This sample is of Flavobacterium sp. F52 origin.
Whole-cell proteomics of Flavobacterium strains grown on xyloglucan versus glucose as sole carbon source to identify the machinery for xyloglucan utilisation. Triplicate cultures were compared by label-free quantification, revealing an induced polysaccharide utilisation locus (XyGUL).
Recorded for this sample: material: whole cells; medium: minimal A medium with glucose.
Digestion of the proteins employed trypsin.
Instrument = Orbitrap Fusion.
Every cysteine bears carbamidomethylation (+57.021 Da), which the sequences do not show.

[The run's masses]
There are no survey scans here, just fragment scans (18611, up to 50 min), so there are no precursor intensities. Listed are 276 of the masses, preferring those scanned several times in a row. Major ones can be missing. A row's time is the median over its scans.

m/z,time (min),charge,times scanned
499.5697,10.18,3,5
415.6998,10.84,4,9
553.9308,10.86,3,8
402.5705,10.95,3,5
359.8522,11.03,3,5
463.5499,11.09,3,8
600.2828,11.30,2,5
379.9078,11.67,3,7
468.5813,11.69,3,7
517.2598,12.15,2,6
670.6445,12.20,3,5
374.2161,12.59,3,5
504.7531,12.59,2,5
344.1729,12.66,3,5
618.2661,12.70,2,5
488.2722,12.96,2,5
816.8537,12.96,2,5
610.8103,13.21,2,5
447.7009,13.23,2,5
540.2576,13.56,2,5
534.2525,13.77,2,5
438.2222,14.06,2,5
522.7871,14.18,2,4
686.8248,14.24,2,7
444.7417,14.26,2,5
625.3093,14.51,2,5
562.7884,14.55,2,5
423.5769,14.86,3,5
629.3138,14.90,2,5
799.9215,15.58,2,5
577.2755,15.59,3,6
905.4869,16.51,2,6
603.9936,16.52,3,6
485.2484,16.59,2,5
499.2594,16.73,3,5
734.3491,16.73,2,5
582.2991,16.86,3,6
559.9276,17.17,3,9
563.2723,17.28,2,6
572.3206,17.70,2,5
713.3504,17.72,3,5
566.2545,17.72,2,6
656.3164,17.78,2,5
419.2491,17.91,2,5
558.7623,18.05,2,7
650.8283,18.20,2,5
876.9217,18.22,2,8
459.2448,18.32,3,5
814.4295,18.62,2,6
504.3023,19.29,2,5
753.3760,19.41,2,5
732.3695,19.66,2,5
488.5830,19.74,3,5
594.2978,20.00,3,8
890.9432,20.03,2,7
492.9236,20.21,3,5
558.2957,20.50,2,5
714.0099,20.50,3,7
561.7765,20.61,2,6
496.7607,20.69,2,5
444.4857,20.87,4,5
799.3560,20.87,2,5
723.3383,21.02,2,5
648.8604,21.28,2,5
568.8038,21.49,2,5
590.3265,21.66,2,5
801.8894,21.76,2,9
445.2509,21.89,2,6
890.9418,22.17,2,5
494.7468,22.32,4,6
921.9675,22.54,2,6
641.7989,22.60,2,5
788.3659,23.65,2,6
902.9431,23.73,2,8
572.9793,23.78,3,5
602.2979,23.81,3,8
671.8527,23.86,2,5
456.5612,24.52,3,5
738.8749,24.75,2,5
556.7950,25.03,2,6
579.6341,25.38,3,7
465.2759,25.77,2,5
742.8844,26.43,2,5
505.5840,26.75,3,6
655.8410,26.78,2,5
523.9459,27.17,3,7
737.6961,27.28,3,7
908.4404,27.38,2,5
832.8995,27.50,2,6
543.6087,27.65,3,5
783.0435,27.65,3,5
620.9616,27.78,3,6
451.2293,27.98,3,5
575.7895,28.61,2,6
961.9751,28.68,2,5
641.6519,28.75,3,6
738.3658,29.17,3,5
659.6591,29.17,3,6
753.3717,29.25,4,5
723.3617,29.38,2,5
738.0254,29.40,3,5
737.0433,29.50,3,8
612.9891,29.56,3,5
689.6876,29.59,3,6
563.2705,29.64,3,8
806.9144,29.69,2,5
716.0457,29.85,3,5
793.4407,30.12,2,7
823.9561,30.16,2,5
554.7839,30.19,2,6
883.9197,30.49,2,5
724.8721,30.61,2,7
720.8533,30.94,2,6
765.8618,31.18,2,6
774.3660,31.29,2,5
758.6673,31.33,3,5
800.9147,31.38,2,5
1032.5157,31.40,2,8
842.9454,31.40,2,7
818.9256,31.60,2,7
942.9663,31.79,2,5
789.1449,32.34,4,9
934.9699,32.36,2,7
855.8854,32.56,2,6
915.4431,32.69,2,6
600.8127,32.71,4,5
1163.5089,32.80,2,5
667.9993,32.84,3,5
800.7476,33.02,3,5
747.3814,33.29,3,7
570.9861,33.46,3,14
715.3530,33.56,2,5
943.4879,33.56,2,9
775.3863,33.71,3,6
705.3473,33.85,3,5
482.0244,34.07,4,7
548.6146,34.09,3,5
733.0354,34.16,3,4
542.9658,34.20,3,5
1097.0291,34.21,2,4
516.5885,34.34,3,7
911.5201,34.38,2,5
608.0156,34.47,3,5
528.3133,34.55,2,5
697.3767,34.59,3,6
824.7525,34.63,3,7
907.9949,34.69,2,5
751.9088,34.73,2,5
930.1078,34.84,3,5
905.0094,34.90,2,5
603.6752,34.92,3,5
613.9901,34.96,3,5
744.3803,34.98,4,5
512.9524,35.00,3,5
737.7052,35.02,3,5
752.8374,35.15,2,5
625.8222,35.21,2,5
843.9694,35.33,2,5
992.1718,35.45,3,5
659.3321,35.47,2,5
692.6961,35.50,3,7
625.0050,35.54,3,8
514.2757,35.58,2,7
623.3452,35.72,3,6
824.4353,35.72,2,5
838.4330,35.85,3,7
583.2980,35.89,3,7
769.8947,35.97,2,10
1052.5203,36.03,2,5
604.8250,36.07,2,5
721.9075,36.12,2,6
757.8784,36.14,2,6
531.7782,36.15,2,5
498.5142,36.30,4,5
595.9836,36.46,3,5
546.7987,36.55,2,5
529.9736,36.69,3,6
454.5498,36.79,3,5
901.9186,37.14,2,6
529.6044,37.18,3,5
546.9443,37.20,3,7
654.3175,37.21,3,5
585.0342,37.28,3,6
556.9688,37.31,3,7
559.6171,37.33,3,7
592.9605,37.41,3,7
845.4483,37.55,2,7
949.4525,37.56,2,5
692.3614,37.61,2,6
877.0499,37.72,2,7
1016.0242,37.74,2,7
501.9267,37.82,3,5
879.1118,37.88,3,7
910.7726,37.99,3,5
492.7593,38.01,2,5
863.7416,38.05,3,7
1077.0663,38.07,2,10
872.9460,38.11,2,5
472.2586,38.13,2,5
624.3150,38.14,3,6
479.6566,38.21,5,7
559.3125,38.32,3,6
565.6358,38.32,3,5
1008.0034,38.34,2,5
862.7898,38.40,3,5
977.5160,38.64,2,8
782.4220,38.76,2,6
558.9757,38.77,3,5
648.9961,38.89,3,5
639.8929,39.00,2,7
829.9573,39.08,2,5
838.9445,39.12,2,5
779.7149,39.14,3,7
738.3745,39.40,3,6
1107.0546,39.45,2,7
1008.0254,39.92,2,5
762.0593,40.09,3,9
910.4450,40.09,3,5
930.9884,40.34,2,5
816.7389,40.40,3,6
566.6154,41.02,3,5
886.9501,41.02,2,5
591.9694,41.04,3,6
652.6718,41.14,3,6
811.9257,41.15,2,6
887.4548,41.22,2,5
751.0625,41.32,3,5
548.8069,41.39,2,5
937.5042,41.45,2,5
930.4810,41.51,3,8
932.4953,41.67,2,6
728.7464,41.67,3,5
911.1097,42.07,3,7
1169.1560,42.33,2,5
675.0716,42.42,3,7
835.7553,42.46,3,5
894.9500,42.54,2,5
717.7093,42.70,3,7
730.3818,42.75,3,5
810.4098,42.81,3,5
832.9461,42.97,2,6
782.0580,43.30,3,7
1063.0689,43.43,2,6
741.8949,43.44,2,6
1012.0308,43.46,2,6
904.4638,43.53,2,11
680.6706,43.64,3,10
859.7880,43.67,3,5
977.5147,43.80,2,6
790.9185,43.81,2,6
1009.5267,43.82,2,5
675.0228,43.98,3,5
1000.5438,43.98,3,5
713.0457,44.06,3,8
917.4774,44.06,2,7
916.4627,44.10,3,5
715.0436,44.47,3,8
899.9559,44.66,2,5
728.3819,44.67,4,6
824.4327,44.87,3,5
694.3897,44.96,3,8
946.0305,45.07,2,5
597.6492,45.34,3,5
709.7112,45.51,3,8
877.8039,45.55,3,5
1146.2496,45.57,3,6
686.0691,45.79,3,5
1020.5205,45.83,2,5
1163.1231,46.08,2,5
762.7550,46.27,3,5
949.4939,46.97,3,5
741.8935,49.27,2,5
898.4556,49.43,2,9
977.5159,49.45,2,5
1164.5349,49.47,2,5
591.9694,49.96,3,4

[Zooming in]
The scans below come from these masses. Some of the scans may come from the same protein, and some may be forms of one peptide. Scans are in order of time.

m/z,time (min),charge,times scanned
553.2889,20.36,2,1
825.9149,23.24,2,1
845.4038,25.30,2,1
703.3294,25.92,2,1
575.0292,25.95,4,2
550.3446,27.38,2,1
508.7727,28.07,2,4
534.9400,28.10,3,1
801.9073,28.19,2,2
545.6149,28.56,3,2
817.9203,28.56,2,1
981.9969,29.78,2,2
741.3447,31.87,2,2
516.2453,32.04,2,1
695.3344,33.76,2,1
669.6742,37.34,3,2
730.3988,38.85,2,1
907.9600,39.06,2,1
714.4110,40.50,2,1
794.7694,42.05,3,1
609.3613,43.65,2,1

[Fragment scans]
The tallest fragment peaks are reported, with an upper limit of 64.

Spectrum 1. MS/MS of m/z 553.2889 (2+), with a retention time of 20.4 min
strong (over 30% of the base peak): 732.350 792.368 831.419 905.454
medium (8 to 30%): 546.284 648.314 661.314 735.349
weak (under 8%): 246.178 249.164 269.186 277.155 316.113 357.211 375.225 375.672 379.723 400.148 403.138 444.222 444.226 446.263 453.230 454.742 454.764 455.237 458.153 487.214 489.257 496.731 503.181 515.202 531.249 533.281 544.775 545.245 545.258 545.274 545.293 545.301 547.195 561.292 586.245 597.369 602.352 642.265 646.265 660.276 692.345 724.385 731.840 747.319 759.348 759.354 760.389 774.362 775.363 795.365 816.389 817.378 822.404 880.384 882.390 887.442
Possible peptides:
- SILGSSDAEVK | confident
Peak identities:
m/z 792.368: y8
m/z 905.454: y9
m/z 735.349: y7
m/z 648.314: y6
m/z 887.442: y9-18
m/z 453.230: y9^2+
m/z 561.292: y5
m/z 545.293: b6
m/z 444.226: y9-18^2+
m/z 375.225: y3
m/z 545.274: parent-17^2+ isotope
m/z 544.775: parent-17^2+
m/z 357.211: y3-18
m/z 446.263: y4
m/z 246.178: y2
m/z 316.113: int. DAE
m/z 774.362: y8-18

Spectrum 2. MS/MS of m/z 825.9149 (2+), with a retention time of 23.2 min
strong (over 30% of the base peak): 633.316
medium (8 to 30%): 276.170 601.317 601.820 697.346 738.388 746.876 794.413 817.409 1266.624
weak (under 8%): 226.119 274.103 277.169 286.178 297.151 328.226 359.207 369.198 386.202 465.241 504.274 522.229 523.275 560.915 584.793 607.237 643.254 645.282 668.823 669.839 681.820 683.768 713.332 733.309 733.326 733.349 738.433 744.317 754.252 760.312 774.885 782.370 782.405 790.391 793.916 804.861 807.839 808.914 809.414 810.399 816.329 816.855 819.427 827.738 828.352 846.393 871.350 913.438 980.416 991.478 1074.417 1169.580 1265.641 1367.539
Possible peptides:
- ASVGAPPM(ox)SVPHIDTR | confident
Source protein: Probable malate:quinone oxidoreductase (mqo, A0A444VU90, Flavobacterium anhuiense)
Peak identities:
m/z 633.316: y11^2+
m/z 738.388: y6
m/z 817.409: parent-17^2+
m/z 697.346: y13^2+
m/z 276.170: y2
m/z 746.876: y14^2+
m/z 601.820: y11-64^2+ isotope
m/z 601.317: y11-64^2+
m/z 913.438: b10
m/z 1265.641: y11
m/z 386.202: b5
m/z 297.151: b4-18
m/z 793.916: parent-64^2+
m/z 584.793: y10^2+
m/z 465.241: b6-18
m/z 790.391: y15^2+
m/z 226.119: int. GAP
m/z 504.274: y4

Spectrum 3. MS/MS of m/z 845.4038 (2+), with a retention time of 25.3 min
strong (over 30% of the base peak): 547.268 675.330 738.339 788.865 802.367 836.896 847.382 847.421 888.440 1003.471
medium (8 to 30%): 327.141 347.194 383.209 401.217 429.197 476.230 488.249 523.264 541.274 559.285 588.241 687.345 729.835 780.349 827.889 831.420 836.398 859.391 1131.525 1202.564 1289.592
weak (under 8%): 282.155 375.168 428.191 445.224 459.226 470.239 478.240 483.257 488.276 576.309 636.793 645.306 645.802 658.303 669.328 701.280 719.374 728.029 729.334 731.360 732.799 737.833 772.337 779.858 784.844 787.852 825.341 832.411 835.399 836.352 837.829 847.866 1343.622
Possible peptides:
- LTWSAQDGGVQAEEAK | confident
Source protein: Gliding motility-associated protein GldC (BB050_00818, A0A1G5KC73, Flavobacterium anhuiense)
Peak identities:
m/z 738.339: y14^2+
m/z 675.330: y6
m/z 888.440: y9
m/z 547.268: y5
m/z 1003.471: y10
m/z 836.896: parent-17^2+
m/z 802.367: b7
m/z 788.865: y15^2+
m/z 836.398: parent-18^2+
m/z 383.209: b3-18
m/z 488.249: b4
m/z 687.345: b6
m/z 1131.525: y11
m/z 729.835: y14-17^2+
m/z 831.420: y8
m/z 541.274: b5-18
m/z 476.230: y4
m/z 1202.564: y12
m/z 1289.592: y13
m/z 401.217: b3
m/z 559.285: b5
m/z 347.194: y3
m/z 780.349: y15-17^2+
m/z 859.391: b8
m/z 779.858: y15-18^2+
m/z 669.328: b6-18
m/z 645.306: y13^2+
m/z 645.802: y13^2+ isotope
m/z 375.168: int. TWS
m/z 729.334: y14-18^2+
m/z 470.239: b4-18
m/z 658.303: y6-17
m/z 636.793: y13-17^2+
m/z 1343.622: b13

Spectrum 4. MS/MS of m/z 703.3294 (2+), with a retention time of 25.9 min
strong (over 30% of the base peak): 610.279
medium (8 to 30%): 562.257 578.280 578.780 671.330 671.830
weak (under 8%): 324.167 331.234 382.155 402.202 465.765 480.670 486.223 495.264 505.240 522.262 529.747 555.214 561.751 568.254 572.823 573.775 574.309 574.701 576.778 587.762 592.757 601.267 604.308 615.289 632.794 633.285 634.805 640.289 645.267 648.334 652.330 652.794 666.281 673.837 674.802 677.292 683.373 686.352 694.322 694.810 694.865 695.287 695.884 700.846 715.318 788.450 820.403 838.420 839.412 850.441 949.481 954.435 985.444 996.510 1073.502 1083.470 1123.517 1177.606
Possible peptides:
- SVPHM(ox)SFVWGDK | confident
Source protein: Probable malate:quinone oxidoreductase (mqo, A0A444VU90, Flavobacterium anhuiense)
Peak identities:
m/z 610.279: y10^2+
m/z 578.780: y10-64^2+ isotope
m/z 671.830: parent-64^2+ isotope
m/z 578.280: y10-64^2+
m/z 562.257: y9^2+ isotope
m/z 671.330: parent-64^2+
m/z 561.751: y9^2+
m/z 985.444: y8
m/z 715.318: int. PHM(ox)SFV
m/z 694.322: parent-18^2+
m/z 505.240: y4
m/z 604.308: y5
m/z 568.254: b5
m/z 382.155: int. PHM(ox)
m/z 820.403: y7-18

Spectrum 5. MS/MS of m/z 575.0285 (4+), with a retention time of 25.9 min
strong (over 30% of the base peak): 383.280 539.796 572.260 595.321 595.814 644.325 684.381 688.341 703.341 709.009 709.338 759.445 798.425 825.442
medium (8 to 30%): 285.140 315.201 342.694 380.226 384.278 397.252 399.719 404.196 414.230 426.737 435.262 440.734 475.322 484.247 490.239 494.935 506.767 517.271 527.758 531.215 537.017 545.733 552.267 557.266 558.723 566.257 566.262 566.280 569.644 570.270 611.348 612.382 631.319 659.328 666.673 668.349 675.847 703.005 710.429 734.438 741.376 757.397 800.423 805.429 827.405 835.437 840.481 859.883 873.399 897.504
Possible peptides: none found

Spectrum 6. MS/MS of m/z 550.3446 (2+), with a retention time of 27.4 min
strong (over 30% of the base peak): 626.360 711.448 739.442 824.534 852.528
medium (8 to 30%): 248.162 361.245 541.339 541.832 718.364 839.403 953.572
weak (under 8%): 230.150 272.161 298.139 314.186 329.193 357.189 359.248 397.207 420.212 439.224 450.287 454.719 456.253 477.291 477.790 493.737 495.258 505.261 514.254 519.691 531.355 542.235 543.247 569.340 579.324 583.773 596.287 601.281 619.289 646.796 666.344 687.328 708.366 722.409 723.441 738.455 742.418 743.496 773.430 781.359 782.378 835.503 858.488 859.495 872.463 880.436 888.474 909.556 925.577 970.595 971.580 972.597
Possible peptides:
- RAEVLGIITK | confident
Source protein: UDP-N-acetylmuramate--L-alanine ligase (murC, A0AAC9CXJ0, Flavobacterium anhuiense)
Peak identities:
m/z 739.442: b7
m/z 626.360: b6
m/z 852.528: b8
m/z 824.534: a8
m/z 711.448: a7
m/z 541.339: parent-18^2+
m/z 248.162: y2
m/z 541.832: parent-17^2+
m/z 953.572: b9
m/z 361.245: y3
m/z 569.340: b5
m/z 456.253: b4
m/z 230.150: y2-18
m/z 477.291: b9^2+
m/z 531.355: y5
m/z 357.189: b3
m/z 925.577: y9-18
m/z 722.409: b7-17
m/z 743.496: y7
m/z 835.503: b8-17
m/z 439.224: b4-17
m/z 329.193: a3

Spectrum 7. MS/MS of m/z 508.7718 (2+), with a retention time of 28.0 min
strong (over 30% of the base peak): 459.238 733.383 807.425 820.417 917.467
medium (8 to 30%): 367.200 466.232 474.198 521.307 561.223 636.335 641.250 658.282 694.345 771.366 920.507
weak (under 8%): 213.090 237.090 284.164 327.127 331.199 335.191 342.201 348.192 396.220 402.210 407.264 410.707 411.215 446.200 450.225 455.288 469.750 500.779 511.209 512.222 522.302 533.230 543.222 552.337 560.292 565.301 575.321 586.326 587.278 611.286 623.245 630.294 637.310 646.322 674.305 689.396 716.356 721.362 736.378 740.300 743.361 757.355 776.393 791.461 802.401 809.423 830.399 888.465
Possible peptides:
- VPSPDNFIK | confident
Source protein: Probable malate:quinone oxidoreductase (mqo, A0A444VU90, Flavobacterium anhuiense)
Peak identities:
m/z 733.383: y6
m/z 820.417: y7
m/z 459.238: y8^2+
m/z 917.467: y8
m/z 658.282: int. PSPDNF
m/z 474.198: int. PDNF
m/z 521.307: y4
m/z 367.200: y6^2+
m/z 636.335: y5
m/z 407.264: y3
m/z 802.401: y7-18
m/z 757.355: b7
m/z 587.278: int. PDNFI
m/z 410.707: y7^2+
m/z 284.164: b3
m/z 327.127: int. PDN
m/z 716.356: y6-17

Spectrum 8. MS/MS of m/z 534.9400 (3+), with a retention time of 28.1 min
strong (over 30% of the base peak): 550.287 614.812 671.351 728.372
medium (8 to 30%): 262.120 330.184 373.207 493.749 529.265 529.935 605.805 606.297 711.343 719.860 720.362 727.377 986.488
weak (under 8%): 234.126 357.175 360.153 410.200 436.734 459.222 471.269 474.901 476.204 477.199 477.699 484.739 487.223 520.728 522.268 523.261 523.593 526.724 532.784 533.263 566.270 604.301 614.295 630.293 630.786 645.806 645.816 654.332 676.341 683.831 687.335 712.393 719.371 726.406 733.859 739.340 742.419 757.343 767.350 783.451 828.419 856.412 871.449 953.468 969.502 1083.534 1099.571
Possible peptides:
- FNIELDENRVPEK | confident
Source protein: Gliding motility-associated protein GldC (BB050_00818, A0A1G5KC73, Flavobacterium anhuiense)
Peak identities:
m/z 671.351: y11^2+
m/z 614.812: y10^2+
m/z 728.372: y12^2+
m/z 550.287: y9^2+
m/z 373.207: y3
m/z 605.805: y10-18^2+
m/z 720.362: b12-18^2+ isotope
m/z 493.749: y8^2+
m/z 719.860: b12-18^2+
m/z 262.120: b2
m/z 986.488: y8
m/z 529.265: parent-17^3+
m/z 606.297: y10-17^2+
m/z 566.270: b9^2+
m/z 742.419: y6
m/z 487.223: b4-17
m/z 1099.571: y9
m/z 357.175: int. NIE
m/z 234.126: a2
m/z 871.449: y7
m/z 719.371: y12-18^2+
m/z 484.739: y8-18^2+

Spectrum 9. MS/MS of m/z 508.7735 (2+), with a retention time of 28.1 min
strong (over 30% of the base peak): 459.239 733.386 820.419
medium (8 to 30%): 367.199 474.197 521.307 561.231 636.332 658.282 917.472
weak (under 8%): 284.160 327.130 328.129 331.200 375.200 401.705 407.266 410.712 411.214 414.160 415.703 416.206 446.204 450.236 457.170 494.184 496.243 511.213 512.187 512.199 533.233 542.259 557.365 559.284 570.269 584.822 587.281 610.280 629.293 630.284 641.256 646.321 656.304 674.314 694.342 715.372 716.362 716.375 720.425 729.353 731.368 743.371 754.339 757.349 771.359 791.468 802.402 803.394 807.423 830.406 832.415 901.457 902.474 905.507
The same precursor as scan 7 and at about the same time. Shared peaks include scan 7's y4, y5, y6, y6^2+, y7, y7^2+, y8 and y8^2+.
Possible peptides:
- VPSPDNFIK | confident
Source protein: Probable malate:quinone oxidoreductase (mqo, A0A444VU90, Flavobacterium anhuiense)
Peak identities:
m/z 733.386: y6
m/z 820.419: y7
m/z 459.239: y8^2+
m/z 917.472: y8
m/z 521.307: y4
m/z 367.199: y6^2+
m/z 636.332: y5
m/z 474.197: int. PDNF
m/z 658.282: int. PSPDNF
m/z 757.349: b7
m/z 587.281: int. PDNFI
m/z 610.280: b6
m/z 327.130: int. PDN
m/z 803.394: y7-17
m/z 802.402: y7-18
m/z 511.213: int. PSPDN
m/z 716.362: y6-17
m/z 401.705: y7-18^2+
m/z 414.160: int. SPDN
m/z 410.712: y7^2+
m/z 729.353: a7
m/z 407.266: y3
m/z 450.236: y8-18^2+
m/z 715.372: y6-18
m/z 375.200: int. NFI
m/z 496.243: b5
m/z 284.160: b3

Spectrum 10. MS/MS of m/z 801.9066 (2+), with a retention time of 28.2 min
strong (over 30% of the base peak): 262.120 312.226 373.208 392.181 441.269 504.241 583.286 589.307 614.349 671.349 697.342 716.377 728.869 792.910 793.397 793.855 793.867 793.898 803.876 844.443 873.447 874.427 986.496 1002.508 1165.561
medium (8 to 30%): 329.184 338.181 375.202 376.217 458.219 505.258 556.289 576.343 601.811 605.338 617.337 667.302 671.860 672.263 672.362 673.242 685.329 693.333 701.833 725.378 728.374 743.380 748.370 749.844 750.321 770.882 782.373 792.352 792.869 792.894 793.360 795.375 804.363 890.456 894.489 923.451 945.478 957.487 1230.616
The same neutral mass as scan 8, at another charge and at about the same time. Shared peaks include scan 8's b2, y3, y8, y11^2+ and y12^2+.
Possible peptides:
- FNIELDENRVPEK | confident
Source protein: Gliding motility-associated protein GldC (BB050_00818, A0A1G5KC73, Flavobacterium anhuiense)
Peak identities:
m/z 373.208: y3
m/z 793.898: parent-17^2+ isotope
m/z 504.241: b4
m/z 262.120: b2
m/z 728.869: b12^2+
m/z 986.496: y8
m/z 671.349: y11^2+
m/z 792.910: parent-18^2+
m/z 793.397: parent-17^2+
m/z 617.337: b5
m/z 728.374: y12^2+
m/z 1230.616: b10
m/z 375.202: b3

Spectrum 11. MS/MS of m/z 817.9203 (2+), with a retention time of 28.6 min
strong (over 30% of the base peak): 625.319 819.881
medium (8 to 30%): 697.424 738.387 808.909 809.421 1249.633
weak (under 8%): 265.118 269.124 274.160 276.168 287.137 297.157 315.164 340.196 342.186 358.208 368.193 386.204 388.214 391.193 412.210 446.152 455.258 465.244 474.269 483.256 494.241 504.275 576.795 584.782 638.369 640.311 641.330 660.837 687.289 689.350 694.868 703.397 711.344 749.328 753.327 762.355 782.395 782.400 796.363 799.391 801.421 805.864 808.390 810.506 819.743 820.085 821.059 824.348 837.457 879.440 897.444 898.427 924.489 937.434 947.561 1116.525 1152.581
Against scan 2, the neutral mass is about 15.99 Da lighter. Shared peaks include that scan's b5, y2, y4 and y6. Shifted by that mass, divided by the ion's charge: that scan's b10 to 897.444, y10^2+ to 576.795, y11 to 1249.633, y11^2+ to 625.319, y13^2+ to 689.350.
Possible peptides:
- ASVGAPPMSVPHIDTR | confident
Source protein: Probable malate:quinone oxidoreductase (mqo, A0A444VU90, Flavobacterium anhuiense)
Peak identities:
m/z 625.319: y11^2+
m/z 738.387: y6
m/z 808.909: parent-18^2+
m/z 1249.633: y11
m/z 689.350: y13^2+
m/z 276.168: y2
m/z 386.204: b5
m/z 368.193: b5-18
m/z 315.164: b4
m/z 358.208: a5
m/z 1152.581: y10
m/z 660.837: y12^2+
m/z 483.256: b6
m/z 576.795: y10^2+
m/z 897.444: b10
m/z 782.400: y15^2+
m/z 837.457: y7
m/z 391.193: y3
m/z 711.344: b8
m/z 297.157: b4-18
m/z 924.489: y8
m/z 455.258: a6
m/z 465.244: b6-18
m/z 504.275: y4
m/z 641.330: y5
m/z 879.440: b10-18

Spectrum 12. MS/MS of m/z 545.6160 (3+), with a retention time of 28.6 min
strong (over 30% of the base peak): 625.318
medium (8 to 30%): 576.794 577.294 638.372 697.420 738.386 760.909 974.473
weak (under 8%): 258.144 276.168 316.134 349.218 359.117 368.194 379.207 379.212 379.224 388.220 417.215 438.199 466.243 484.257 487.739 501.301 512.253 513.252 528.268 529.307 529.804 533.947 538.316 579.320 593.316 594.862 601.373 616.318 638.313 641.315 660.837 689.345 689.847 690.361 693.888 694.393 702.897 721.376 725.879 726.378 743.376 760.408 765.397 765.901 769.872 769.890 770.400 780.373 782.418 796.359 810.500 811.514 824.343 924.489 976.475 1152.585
The same neutral mass as scan 11, in a different charge state and at about the same time. The peaks in common include scan 11's y2, y6, y8, y10, y10^2+, y11^2+, y12^2+ and y13^2+.
Possible peptides:
- ASVGAPPMSVPHIDTR | confident
Source protein: Probable malate:quinone oxidoreductase (mqo, A0A444VU90, Flavobacterium anhuiense)
Peak identities:
m/z 625.318: y11^2+
m/z 738.386: y6
m/z 577.294: y10^2+ isotope
m/z 576.794: y10^2+
m/z 924.489: y8
m/z 1152.585: y10
m/z 276.168: y2
m/z 660.837: y12^2+
m/z 512.253: int. PPMSV
m/z 368.194: b5-18
m/z 689.345: y13^2+
m/z 316.134: int. PMS
m/z 528.268: y9^2+
m/z 780.373: b9-18
m/z 258.144: b3
m/z 616.318: y11-18^2+

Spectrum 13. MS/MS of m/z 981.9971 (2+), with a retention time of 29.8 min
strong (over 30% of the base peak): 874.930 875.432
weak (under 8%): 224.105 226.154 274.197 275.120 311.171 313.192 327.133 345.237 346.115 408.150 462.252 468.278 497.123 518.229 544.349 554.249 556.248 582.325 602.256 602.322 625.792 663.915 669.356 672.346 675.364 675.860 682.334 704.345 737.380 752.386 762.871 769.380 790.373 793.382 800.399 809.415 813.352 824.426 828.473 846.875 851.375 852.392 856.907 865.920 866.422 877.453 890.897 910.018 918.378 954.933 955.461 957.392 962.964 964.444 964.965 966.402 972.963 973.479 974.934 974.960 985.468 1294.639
Possible peptides:
- TLPGVNSNNELSTQYAVR | probable
Peak identities:
m/z 875.432: y16^2+ isotope
m/z 874.930: y16^2+
m/z 973.479: parent-17^2+
m/z 866.422: y16-17^2+
m/z 824.426: y7
m/z 468.278: b5
m/z 582.325: b6
m/z 682.334: y12-18^2+
m/z 669.356: b7
m/z 1294.639: y11
m/z 865.920: y16-18^2+

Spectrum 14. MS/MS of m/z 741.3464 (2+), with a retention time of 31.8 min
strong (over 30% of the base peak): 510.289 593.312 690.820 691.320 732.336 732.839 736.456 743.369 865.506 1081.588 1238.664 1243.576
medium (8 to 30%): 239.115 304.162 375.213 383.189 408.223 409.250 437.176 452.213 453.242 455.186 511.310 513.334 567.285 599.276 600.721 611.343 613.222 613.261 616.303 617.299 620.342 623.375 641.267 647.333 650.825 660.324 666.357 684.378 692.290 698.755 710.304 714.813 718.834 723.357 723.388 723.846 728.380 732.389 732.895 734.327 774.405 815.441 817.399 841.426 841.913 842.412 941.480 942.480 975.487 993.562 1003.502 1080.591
Possible peptides:
- THSEWNYFIER | confident
Source protein: UDP-N-acetylmuramate--L-alanine ligase (murC, A0AAC9CXJ0, Flavobacterium anhuiense)
Peak identities:
m/z 732.839: parent-17^2+
m/z 691.320: y10^2+ isotope
m/z 1243.576: y9
m/z 690.820: y10^2+
m/z 732.336: parent-18^2+
m/z 239.115: b2
m/z 841.426: y6
m/z 641.267: b5
m/z 437.176: b4-18
m/z 455.186: b4
m/z 304.162: y2

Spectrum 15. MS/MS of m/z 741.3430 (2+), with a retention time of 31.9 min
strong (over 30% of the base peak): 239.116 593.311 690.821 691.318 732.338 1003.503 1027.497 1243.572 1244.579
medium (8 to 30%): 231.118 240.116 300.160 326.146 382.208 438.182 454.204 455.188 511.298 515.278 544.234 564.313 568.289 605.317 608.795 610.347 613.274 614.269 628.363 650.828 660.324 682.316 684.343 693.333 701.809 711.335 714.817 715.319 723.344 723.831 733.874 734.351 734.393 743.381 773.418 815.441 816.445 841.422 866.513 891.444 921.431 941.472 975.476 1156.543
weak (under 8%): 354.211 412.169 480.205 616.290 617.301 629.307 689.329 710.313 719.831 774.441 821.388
The same precursor as scan 14 and at about the same time. Recurring here: scan 14's b2, b4, y6, y9 and y10^2+.
Possible peptides:
- THSEWNYFIER | confident
Source protein: UDP-N-acetylmuramate--L-alanine ligase (murC, A0AAC9CXJ0, Flavobacterium anhuiense)
Peak identities:
m/z 732.338: parent-18^2+
m/z 691.318: y10^2+ isotope
m/z 690.821: y10^2+
m/z 1244.579: y9 isotope
m/z 1243.572: y9
m/z 1027.497: y7
m/z 239.116: b2
m/z 841.422: y6
m/z 455.188: b4
m/z 564.313: y4
m/z 326.146: b3
m/z 1156.543: y8
m/z 682.316: y10-17^2+

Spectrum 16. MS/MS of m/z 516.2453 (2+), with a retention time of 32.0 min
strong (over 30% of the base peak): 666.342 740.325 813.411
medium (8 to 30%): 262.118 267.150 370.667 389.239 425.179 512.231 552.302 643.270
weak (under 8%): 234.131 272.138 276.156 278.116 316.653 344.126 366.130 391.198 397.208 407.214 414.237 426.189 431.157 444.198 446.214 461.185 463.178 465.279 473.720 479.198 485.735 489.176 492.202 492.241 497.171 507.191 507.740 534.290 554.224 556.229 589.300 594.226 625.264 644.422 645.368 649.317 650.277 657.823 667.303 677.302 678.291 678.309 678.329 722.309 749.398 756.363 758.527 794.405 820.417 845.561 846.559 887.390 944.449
Possible peptides:
- SMFNYLEK | confident
Source protein: Probable malate:quinone oxidoreductase (mqo, A0A444VU90, Flavobacterium anhuiense)
Peak identities:
m/z 813.411: y6
m/z 666.342: y5
m/z 425.179: int. FNY
m/z 552.302: y4
m/z 389.239: y3
m/z 276.156: y2
m/z 649.317: y5-17
m/z 944.449: y7
m/z 407.214: y6^2+
m/z 391.198: int. NYL
m/z 534.290: y4-18
m/z 507.740: parent-17^2+

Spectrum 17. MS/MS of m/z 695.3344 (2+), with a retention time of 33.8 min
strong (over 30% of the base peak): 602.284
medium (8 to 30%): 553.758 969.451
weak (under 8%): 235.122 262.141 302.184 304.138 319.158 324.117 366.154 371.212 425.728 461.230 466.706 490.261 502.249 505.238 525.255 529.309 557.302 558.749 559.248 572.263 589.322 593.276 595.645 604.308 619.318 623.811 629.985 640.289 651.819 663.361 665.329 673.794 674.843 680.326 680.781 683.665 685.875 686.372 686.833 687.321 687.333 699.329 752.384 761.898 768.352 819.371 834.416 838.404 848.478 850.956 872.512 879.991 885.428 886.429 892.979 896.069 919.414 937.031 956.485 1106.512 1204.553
Against scan 4, this peptide measures about 15.99 Da lighter. The peaks in common include scan 4's y4 and y5. Shifted by that mass, divided by the ion's charge: scan 4's y8 to 969.451, y9^2+ to 553.758, y10^2+ to 602.284.
Possible peptides:
- SVPHMSFVWGDK | confident
Source protein: Probable malate:quinone oxidoreductase (mqo, A0A444VU90, Flavobacterium anhuiense)
Peak identities:
m/z 602.284: y10^2+
m/z 553.758: y9^2+
m/z 969.451: y8
m/z 505.238: y4
m/z 838.404: y7
m/z 699.329: int. PHMSFV
m/z 593.276: y10-18^2+
m/z 651.819: y11^2+
m/z 319.158: y3
m/z 262.141: y2
m/z 604.308: y5
m/z 1106.512: y9
m/z 768.352: b7-18
m/z 885.428: b8

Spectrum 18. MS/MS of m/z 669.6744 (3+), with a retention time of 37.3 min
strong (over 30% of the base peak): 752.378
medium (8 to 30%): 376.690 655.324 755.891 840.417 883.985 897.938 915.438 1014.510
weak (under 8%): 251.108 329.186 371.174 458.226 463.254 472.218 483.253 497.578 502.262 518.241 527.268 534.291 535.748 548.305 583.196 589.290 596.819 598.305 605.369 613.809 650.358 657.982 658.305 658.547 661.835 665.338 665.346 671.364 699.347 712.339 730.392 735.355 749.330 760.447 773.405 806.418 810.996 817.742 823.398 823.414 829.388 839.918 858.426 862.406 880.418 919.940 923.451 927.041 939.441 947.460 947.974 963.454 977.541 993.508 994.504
Possible peptides:
- ISQMGLSYLVYPGANHTR | confident
Source protein: HD domain-containing protein (SAMN02927916_2075, A0ABY0LNK8, Flavobacterium anhuiense)
Peak identities:
m/z 752.378: y7
m/z 915.438: y8
m/z 376.690: y7^2+
m/z 655.324: y6
m/z 1014.510: y9
m/z 840.417: y15^2+ isotope
m/z 880.418: b8
m/z 839.918: y15^2+
m/z 458.226: y8^2+
m/z 527.268: y4
m/z 735.355: y7-17
m/z 699.347: b7-18
m/z 862.406: b8-18
m/z 947.460: y17^2+
m/z 598.305: y5
m/z 993.508: b9
m/z 329.186: b3
m/z 463.254: int. SYLV

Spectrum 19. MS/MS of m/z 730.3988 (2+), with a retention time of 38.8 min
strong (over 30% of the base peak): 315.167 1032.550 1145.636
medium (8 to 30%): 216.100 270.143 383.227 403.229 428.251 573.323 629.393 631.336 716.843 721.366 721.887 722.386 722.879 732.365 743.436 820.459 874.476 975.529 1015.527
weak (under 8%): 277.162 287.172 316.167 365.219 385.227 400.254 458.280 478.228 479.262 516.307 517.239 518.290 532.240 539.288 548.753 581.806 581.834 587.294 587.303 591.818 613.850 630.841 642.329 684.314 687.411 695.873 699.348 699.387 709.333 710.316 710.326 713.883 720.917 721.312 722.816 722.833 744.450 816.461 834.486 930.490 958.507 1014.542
Possible peptides:
- TNVIGTMNLLNAAK | confident
Source protein: dTDP-glucose 4,6-dehydratase (rfbB, A0AAC9D006, Flavobacterium anhuiense)
Peak identities:
m/z 1032.550: y10
m/z 315.167: b3
m/z 1145.636: y11
m/z 975.529: y9
m/z 216.100: b2
m/z 874.476: y8
m/z 743.436: y7
m/z 722.386: parent-17^2+ isotope
m/z 403.229: y4
m/z 721.887: parent-17^2+
m/z 428.251: b4
m/z 629.393: y6
m/z 1015.527: y10-17
m/z 573.323: y11^2+
m/z 516.307: y5
m/z 958.507: y9-17
m/z 699.348: b7-18
m/z 400.254: a4
m/z 613.850: y12-18^2+
m/z 479.262: y9-18^2+
m/z 1014.542: y10-18
m/z 287.172: a3

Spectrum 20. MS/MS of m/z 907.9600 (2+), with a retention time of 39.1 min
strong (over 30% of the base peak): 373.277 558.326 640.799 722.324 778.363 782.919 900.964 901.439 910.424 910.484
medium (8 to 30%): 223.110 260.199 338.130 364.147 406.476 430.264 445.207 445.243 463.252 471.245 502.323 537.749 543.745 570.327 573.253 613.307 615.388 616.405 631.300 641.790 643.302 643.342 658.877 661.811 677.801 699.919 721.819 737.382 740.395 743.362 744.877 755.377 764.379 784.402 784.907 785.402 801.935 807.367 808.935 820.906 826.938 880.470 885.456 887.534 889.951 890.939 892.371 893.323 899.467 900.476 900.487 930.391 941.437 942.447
Possible peptides:
- YSSYAEIDRDLEILK | probable
Peak identities:
m/z 373.277: y3
m/z 782.919: y13^2+
m/z 778.363: b13^2+
m/z 721.819: b12^2+
m/z 260.199: y2
m/z 338.130: b3
m/z 502.323: y4
m/z 223.110: a2

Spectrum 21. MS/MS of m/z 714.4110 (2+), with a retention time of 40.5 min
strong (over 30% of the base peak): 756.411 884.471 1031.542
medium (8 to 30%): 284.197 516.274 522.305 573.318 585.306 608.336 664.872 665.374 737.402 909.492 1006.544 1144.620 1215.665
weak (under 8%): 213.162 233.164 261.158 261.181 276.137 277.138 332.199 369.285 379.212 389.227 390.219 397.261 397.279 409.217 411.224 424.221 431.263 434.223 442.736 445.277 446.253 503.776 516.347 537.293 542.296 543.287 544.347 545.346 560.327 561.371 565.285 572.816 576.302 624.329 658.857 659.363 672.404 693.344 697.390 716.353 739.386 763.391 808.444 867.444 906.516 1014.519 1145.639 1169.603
Possible peptides:
- VLAIFQPHLFSR | confident
Source protein: UDP-N-acetylmuramate--L-alanine ligase (murC, A0AAC9CXJ0, Flavobacterium anhuiense)
Peak identities:
m/z 756.411: y6
m/z 1031.542: y8
m/z 884.471: y7
m/z 608.336: y10^2+
m/z 284.197: b3
m/z 516.274: y8^2+
m/z 665.374: y11^2+ isotope
m/z 664.872: y11^2+
m/z 1144.620: y9
m/z 1215.665: y10
m/z 522.305: y4
m/z 397.279: b4
m/z 261.158: int. IF
m/z 572.816: y9^2+
m/z 1014.519: y8-17
m/z 213.162: b2
m/z 409.217: y3
m/z 369.285: a4
m/z 659.363: y5
m/z 906.516: b8
m/z 867.444: y7-17
m/z 233.164: int. IF-28
m/z 434.223: y7-17^2+
m/z 672.404: b6
m/z 544.347: b5
m/z 739.386: y6-17
m/z 445.277: int. LAIF
m/z 442.736: y7^2+

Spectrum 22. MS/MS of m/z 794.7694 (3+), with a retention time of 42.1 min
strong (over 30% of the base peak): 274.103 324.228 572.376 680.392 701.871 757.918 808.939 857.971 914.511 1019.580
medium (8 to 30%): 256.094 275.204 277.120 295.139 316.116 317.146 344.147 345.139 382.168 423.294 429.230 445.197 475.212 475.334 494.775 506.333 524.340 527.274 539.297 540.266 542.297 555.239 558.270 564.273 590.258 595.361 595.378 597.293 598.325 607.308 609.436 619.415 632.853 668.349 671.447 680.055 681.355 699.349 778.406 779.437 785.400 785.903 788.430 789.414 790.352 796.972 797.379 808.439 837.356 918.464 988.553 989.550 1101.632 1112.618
Possible peptides:
- ASDAPIIVTIGAGDLGEMVPSIKK | possible
- ASDAPIIVTIGAGDIGEMVPSIKK | possible
Source protein: UDP-N-acetylmuramate--L-alanine ligase (murC, A0AAC9CXJ0, Flavobacterium anhuiense)
Peak identities (first sequence):
m/z 572.376: y5
m/z 1019.580: y20^2+
m/z 857.971: y17^2+
m/z 914.511: y18^2+
m/z 808.939: y16^2+ isotope
m/z 324.228: int. PII
m/z 757.918: y15^2+
m/z 274.103: b3
m/z 808.439: y16^2+
m/z 345.139: b4
m/z 423.294: int. PIIV
m/z 256.094: b3-18
m/z 671.447: y6
m/z 1112.618: y22^2+
m/z 988.553: y9
m/z 524.340: int. PIIVT
m/z 494.775: y9^2+
m/z 317.146: a4
m/z 668.349: b7
m/z 1101.632: y10
m/z 275.204: y2

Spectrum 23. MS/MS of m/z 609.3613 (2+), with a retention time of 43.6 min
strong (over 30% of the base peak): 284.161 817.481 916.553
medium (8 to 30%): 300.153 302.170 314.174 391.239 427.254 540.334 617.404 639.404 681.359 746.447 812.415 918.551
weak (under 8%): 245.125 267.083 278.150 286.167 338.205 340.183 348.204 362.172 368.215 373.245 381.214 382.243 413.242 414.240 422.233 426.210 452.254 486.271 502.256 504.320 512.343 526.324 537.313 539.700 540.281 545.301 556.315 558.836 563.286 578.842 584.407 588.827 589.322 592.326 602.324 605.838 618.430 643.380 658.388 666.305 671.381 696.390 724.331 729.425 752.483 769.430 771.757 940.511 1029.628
Possible peptides:
- TSLVAELILMK | confident
Source protein: HD domain-containing protein (SAMN02927916_2075, A0ABY0LNK8, Flavobacterium anhuiense)
Peak identities:
m/z 817.481: y7
m/z 916.553: y8
m/z 284.161: b3-18
m/z 746.447: y6
m/z 391.239: y3
m/z 302.170: b3
m/z 300.153: int. VAE
m/z 427.254: int. AELI
m/z 617.404: y5
m/z 1029.628: y9
m/z 504.320: y4
m/z 558.836: y10^2+
m/z 696.390: b7-18
m/z 729.425: y6-17
m/z 278.150: y2

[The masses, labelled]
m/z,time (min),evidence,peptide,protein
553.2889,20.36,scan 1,SILGSSDAEVK,-
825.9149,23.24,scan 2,ASVGAPPM(ox)SVPHIDTR,mqo
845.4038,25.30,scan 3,LTWSAQDGGVQAEEAK,Gliding motility-associated protein GldC (A0A1G5KC73)
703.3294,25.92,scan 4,SVPHM(ox)SFVWGDK,mqo
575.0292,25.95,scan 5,no label,-
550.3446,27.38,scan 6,RAEVLGIITK,murC
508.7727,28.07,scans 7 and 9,VPSPDNFIK,mqo
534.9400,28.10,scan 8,FNIELDENRVPEK,Gliding motility-associated protein GldC (A0A1G5KC73)
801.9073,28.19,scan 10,FNIELDENRVPEK,Gliding motility-associated protein GldC (A0A1G5KC73)
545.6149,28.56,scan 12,ASVGAPPMSVPHIDTR,mqo
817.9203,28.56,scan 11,ASVGAPPMSVPHIDTR,mqo
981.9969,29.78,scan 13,TLPGVNSNNELSTQYAVR,-
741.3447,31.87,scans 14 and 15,THSEWNYFIER,murC
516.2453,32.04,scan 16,SMFNYLEK,mqo
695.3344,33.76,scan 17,SVPHMSFVWGDK,mqo
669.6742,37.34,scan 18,ISQMGLSYLVYPGANHTR,HD domain-containing protein (A0ABY0LNK8)
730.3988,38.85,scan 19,TNVIGTMNLLNAAK,rfbB
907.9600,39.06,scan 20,YSSYAEIDRDLEILK,-
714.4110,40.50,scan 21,VLAIFQPHLFSR,murC
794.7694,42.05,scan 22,ASDAPIIVTIGAGDLGEMVPSIKK (I or L uncertain),murC
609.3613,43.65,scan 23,TSLVAELILMK,HD domain-containing protein (A0ABY0LNK8)

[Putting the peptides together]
- Scans 2, 4, 7, 9, 11, 12, 16 and 17: 4 peptides of Probable malate:quinone oxidoreductase (mqo, A0A444VU90, Flavobacterium anhuiense). These scans cover residues 106-126, 192-199 and 294-309 of its 497 residues.
- Scans 3, 8 and 10: 2 peptides of Gliding motility-associated protein GldC (BB050_00818, A0A1G5KC73, Flavobacterium anhuiense). These scans cover residues 10-38 of its 110 residues.
- Scans 6, 14, 15, 21 and 22: 4 peptides of UDP-N-acetylmuramate--L-alanine ligase (murC, A0AAC9CXJ0, Flavobacterium anhuiense). These scans cover residues 83-93, 100-109, 347-358 and 420-443 of its 449 residues.
- Scans 18 and 23: 2 peptides of HD domain-containing protein (SAMN02927916_2075, A0ABY0LNK8, Flavobacterium anhuiense). These scans cover residues 40-57 and 228-238 of its 409 residues.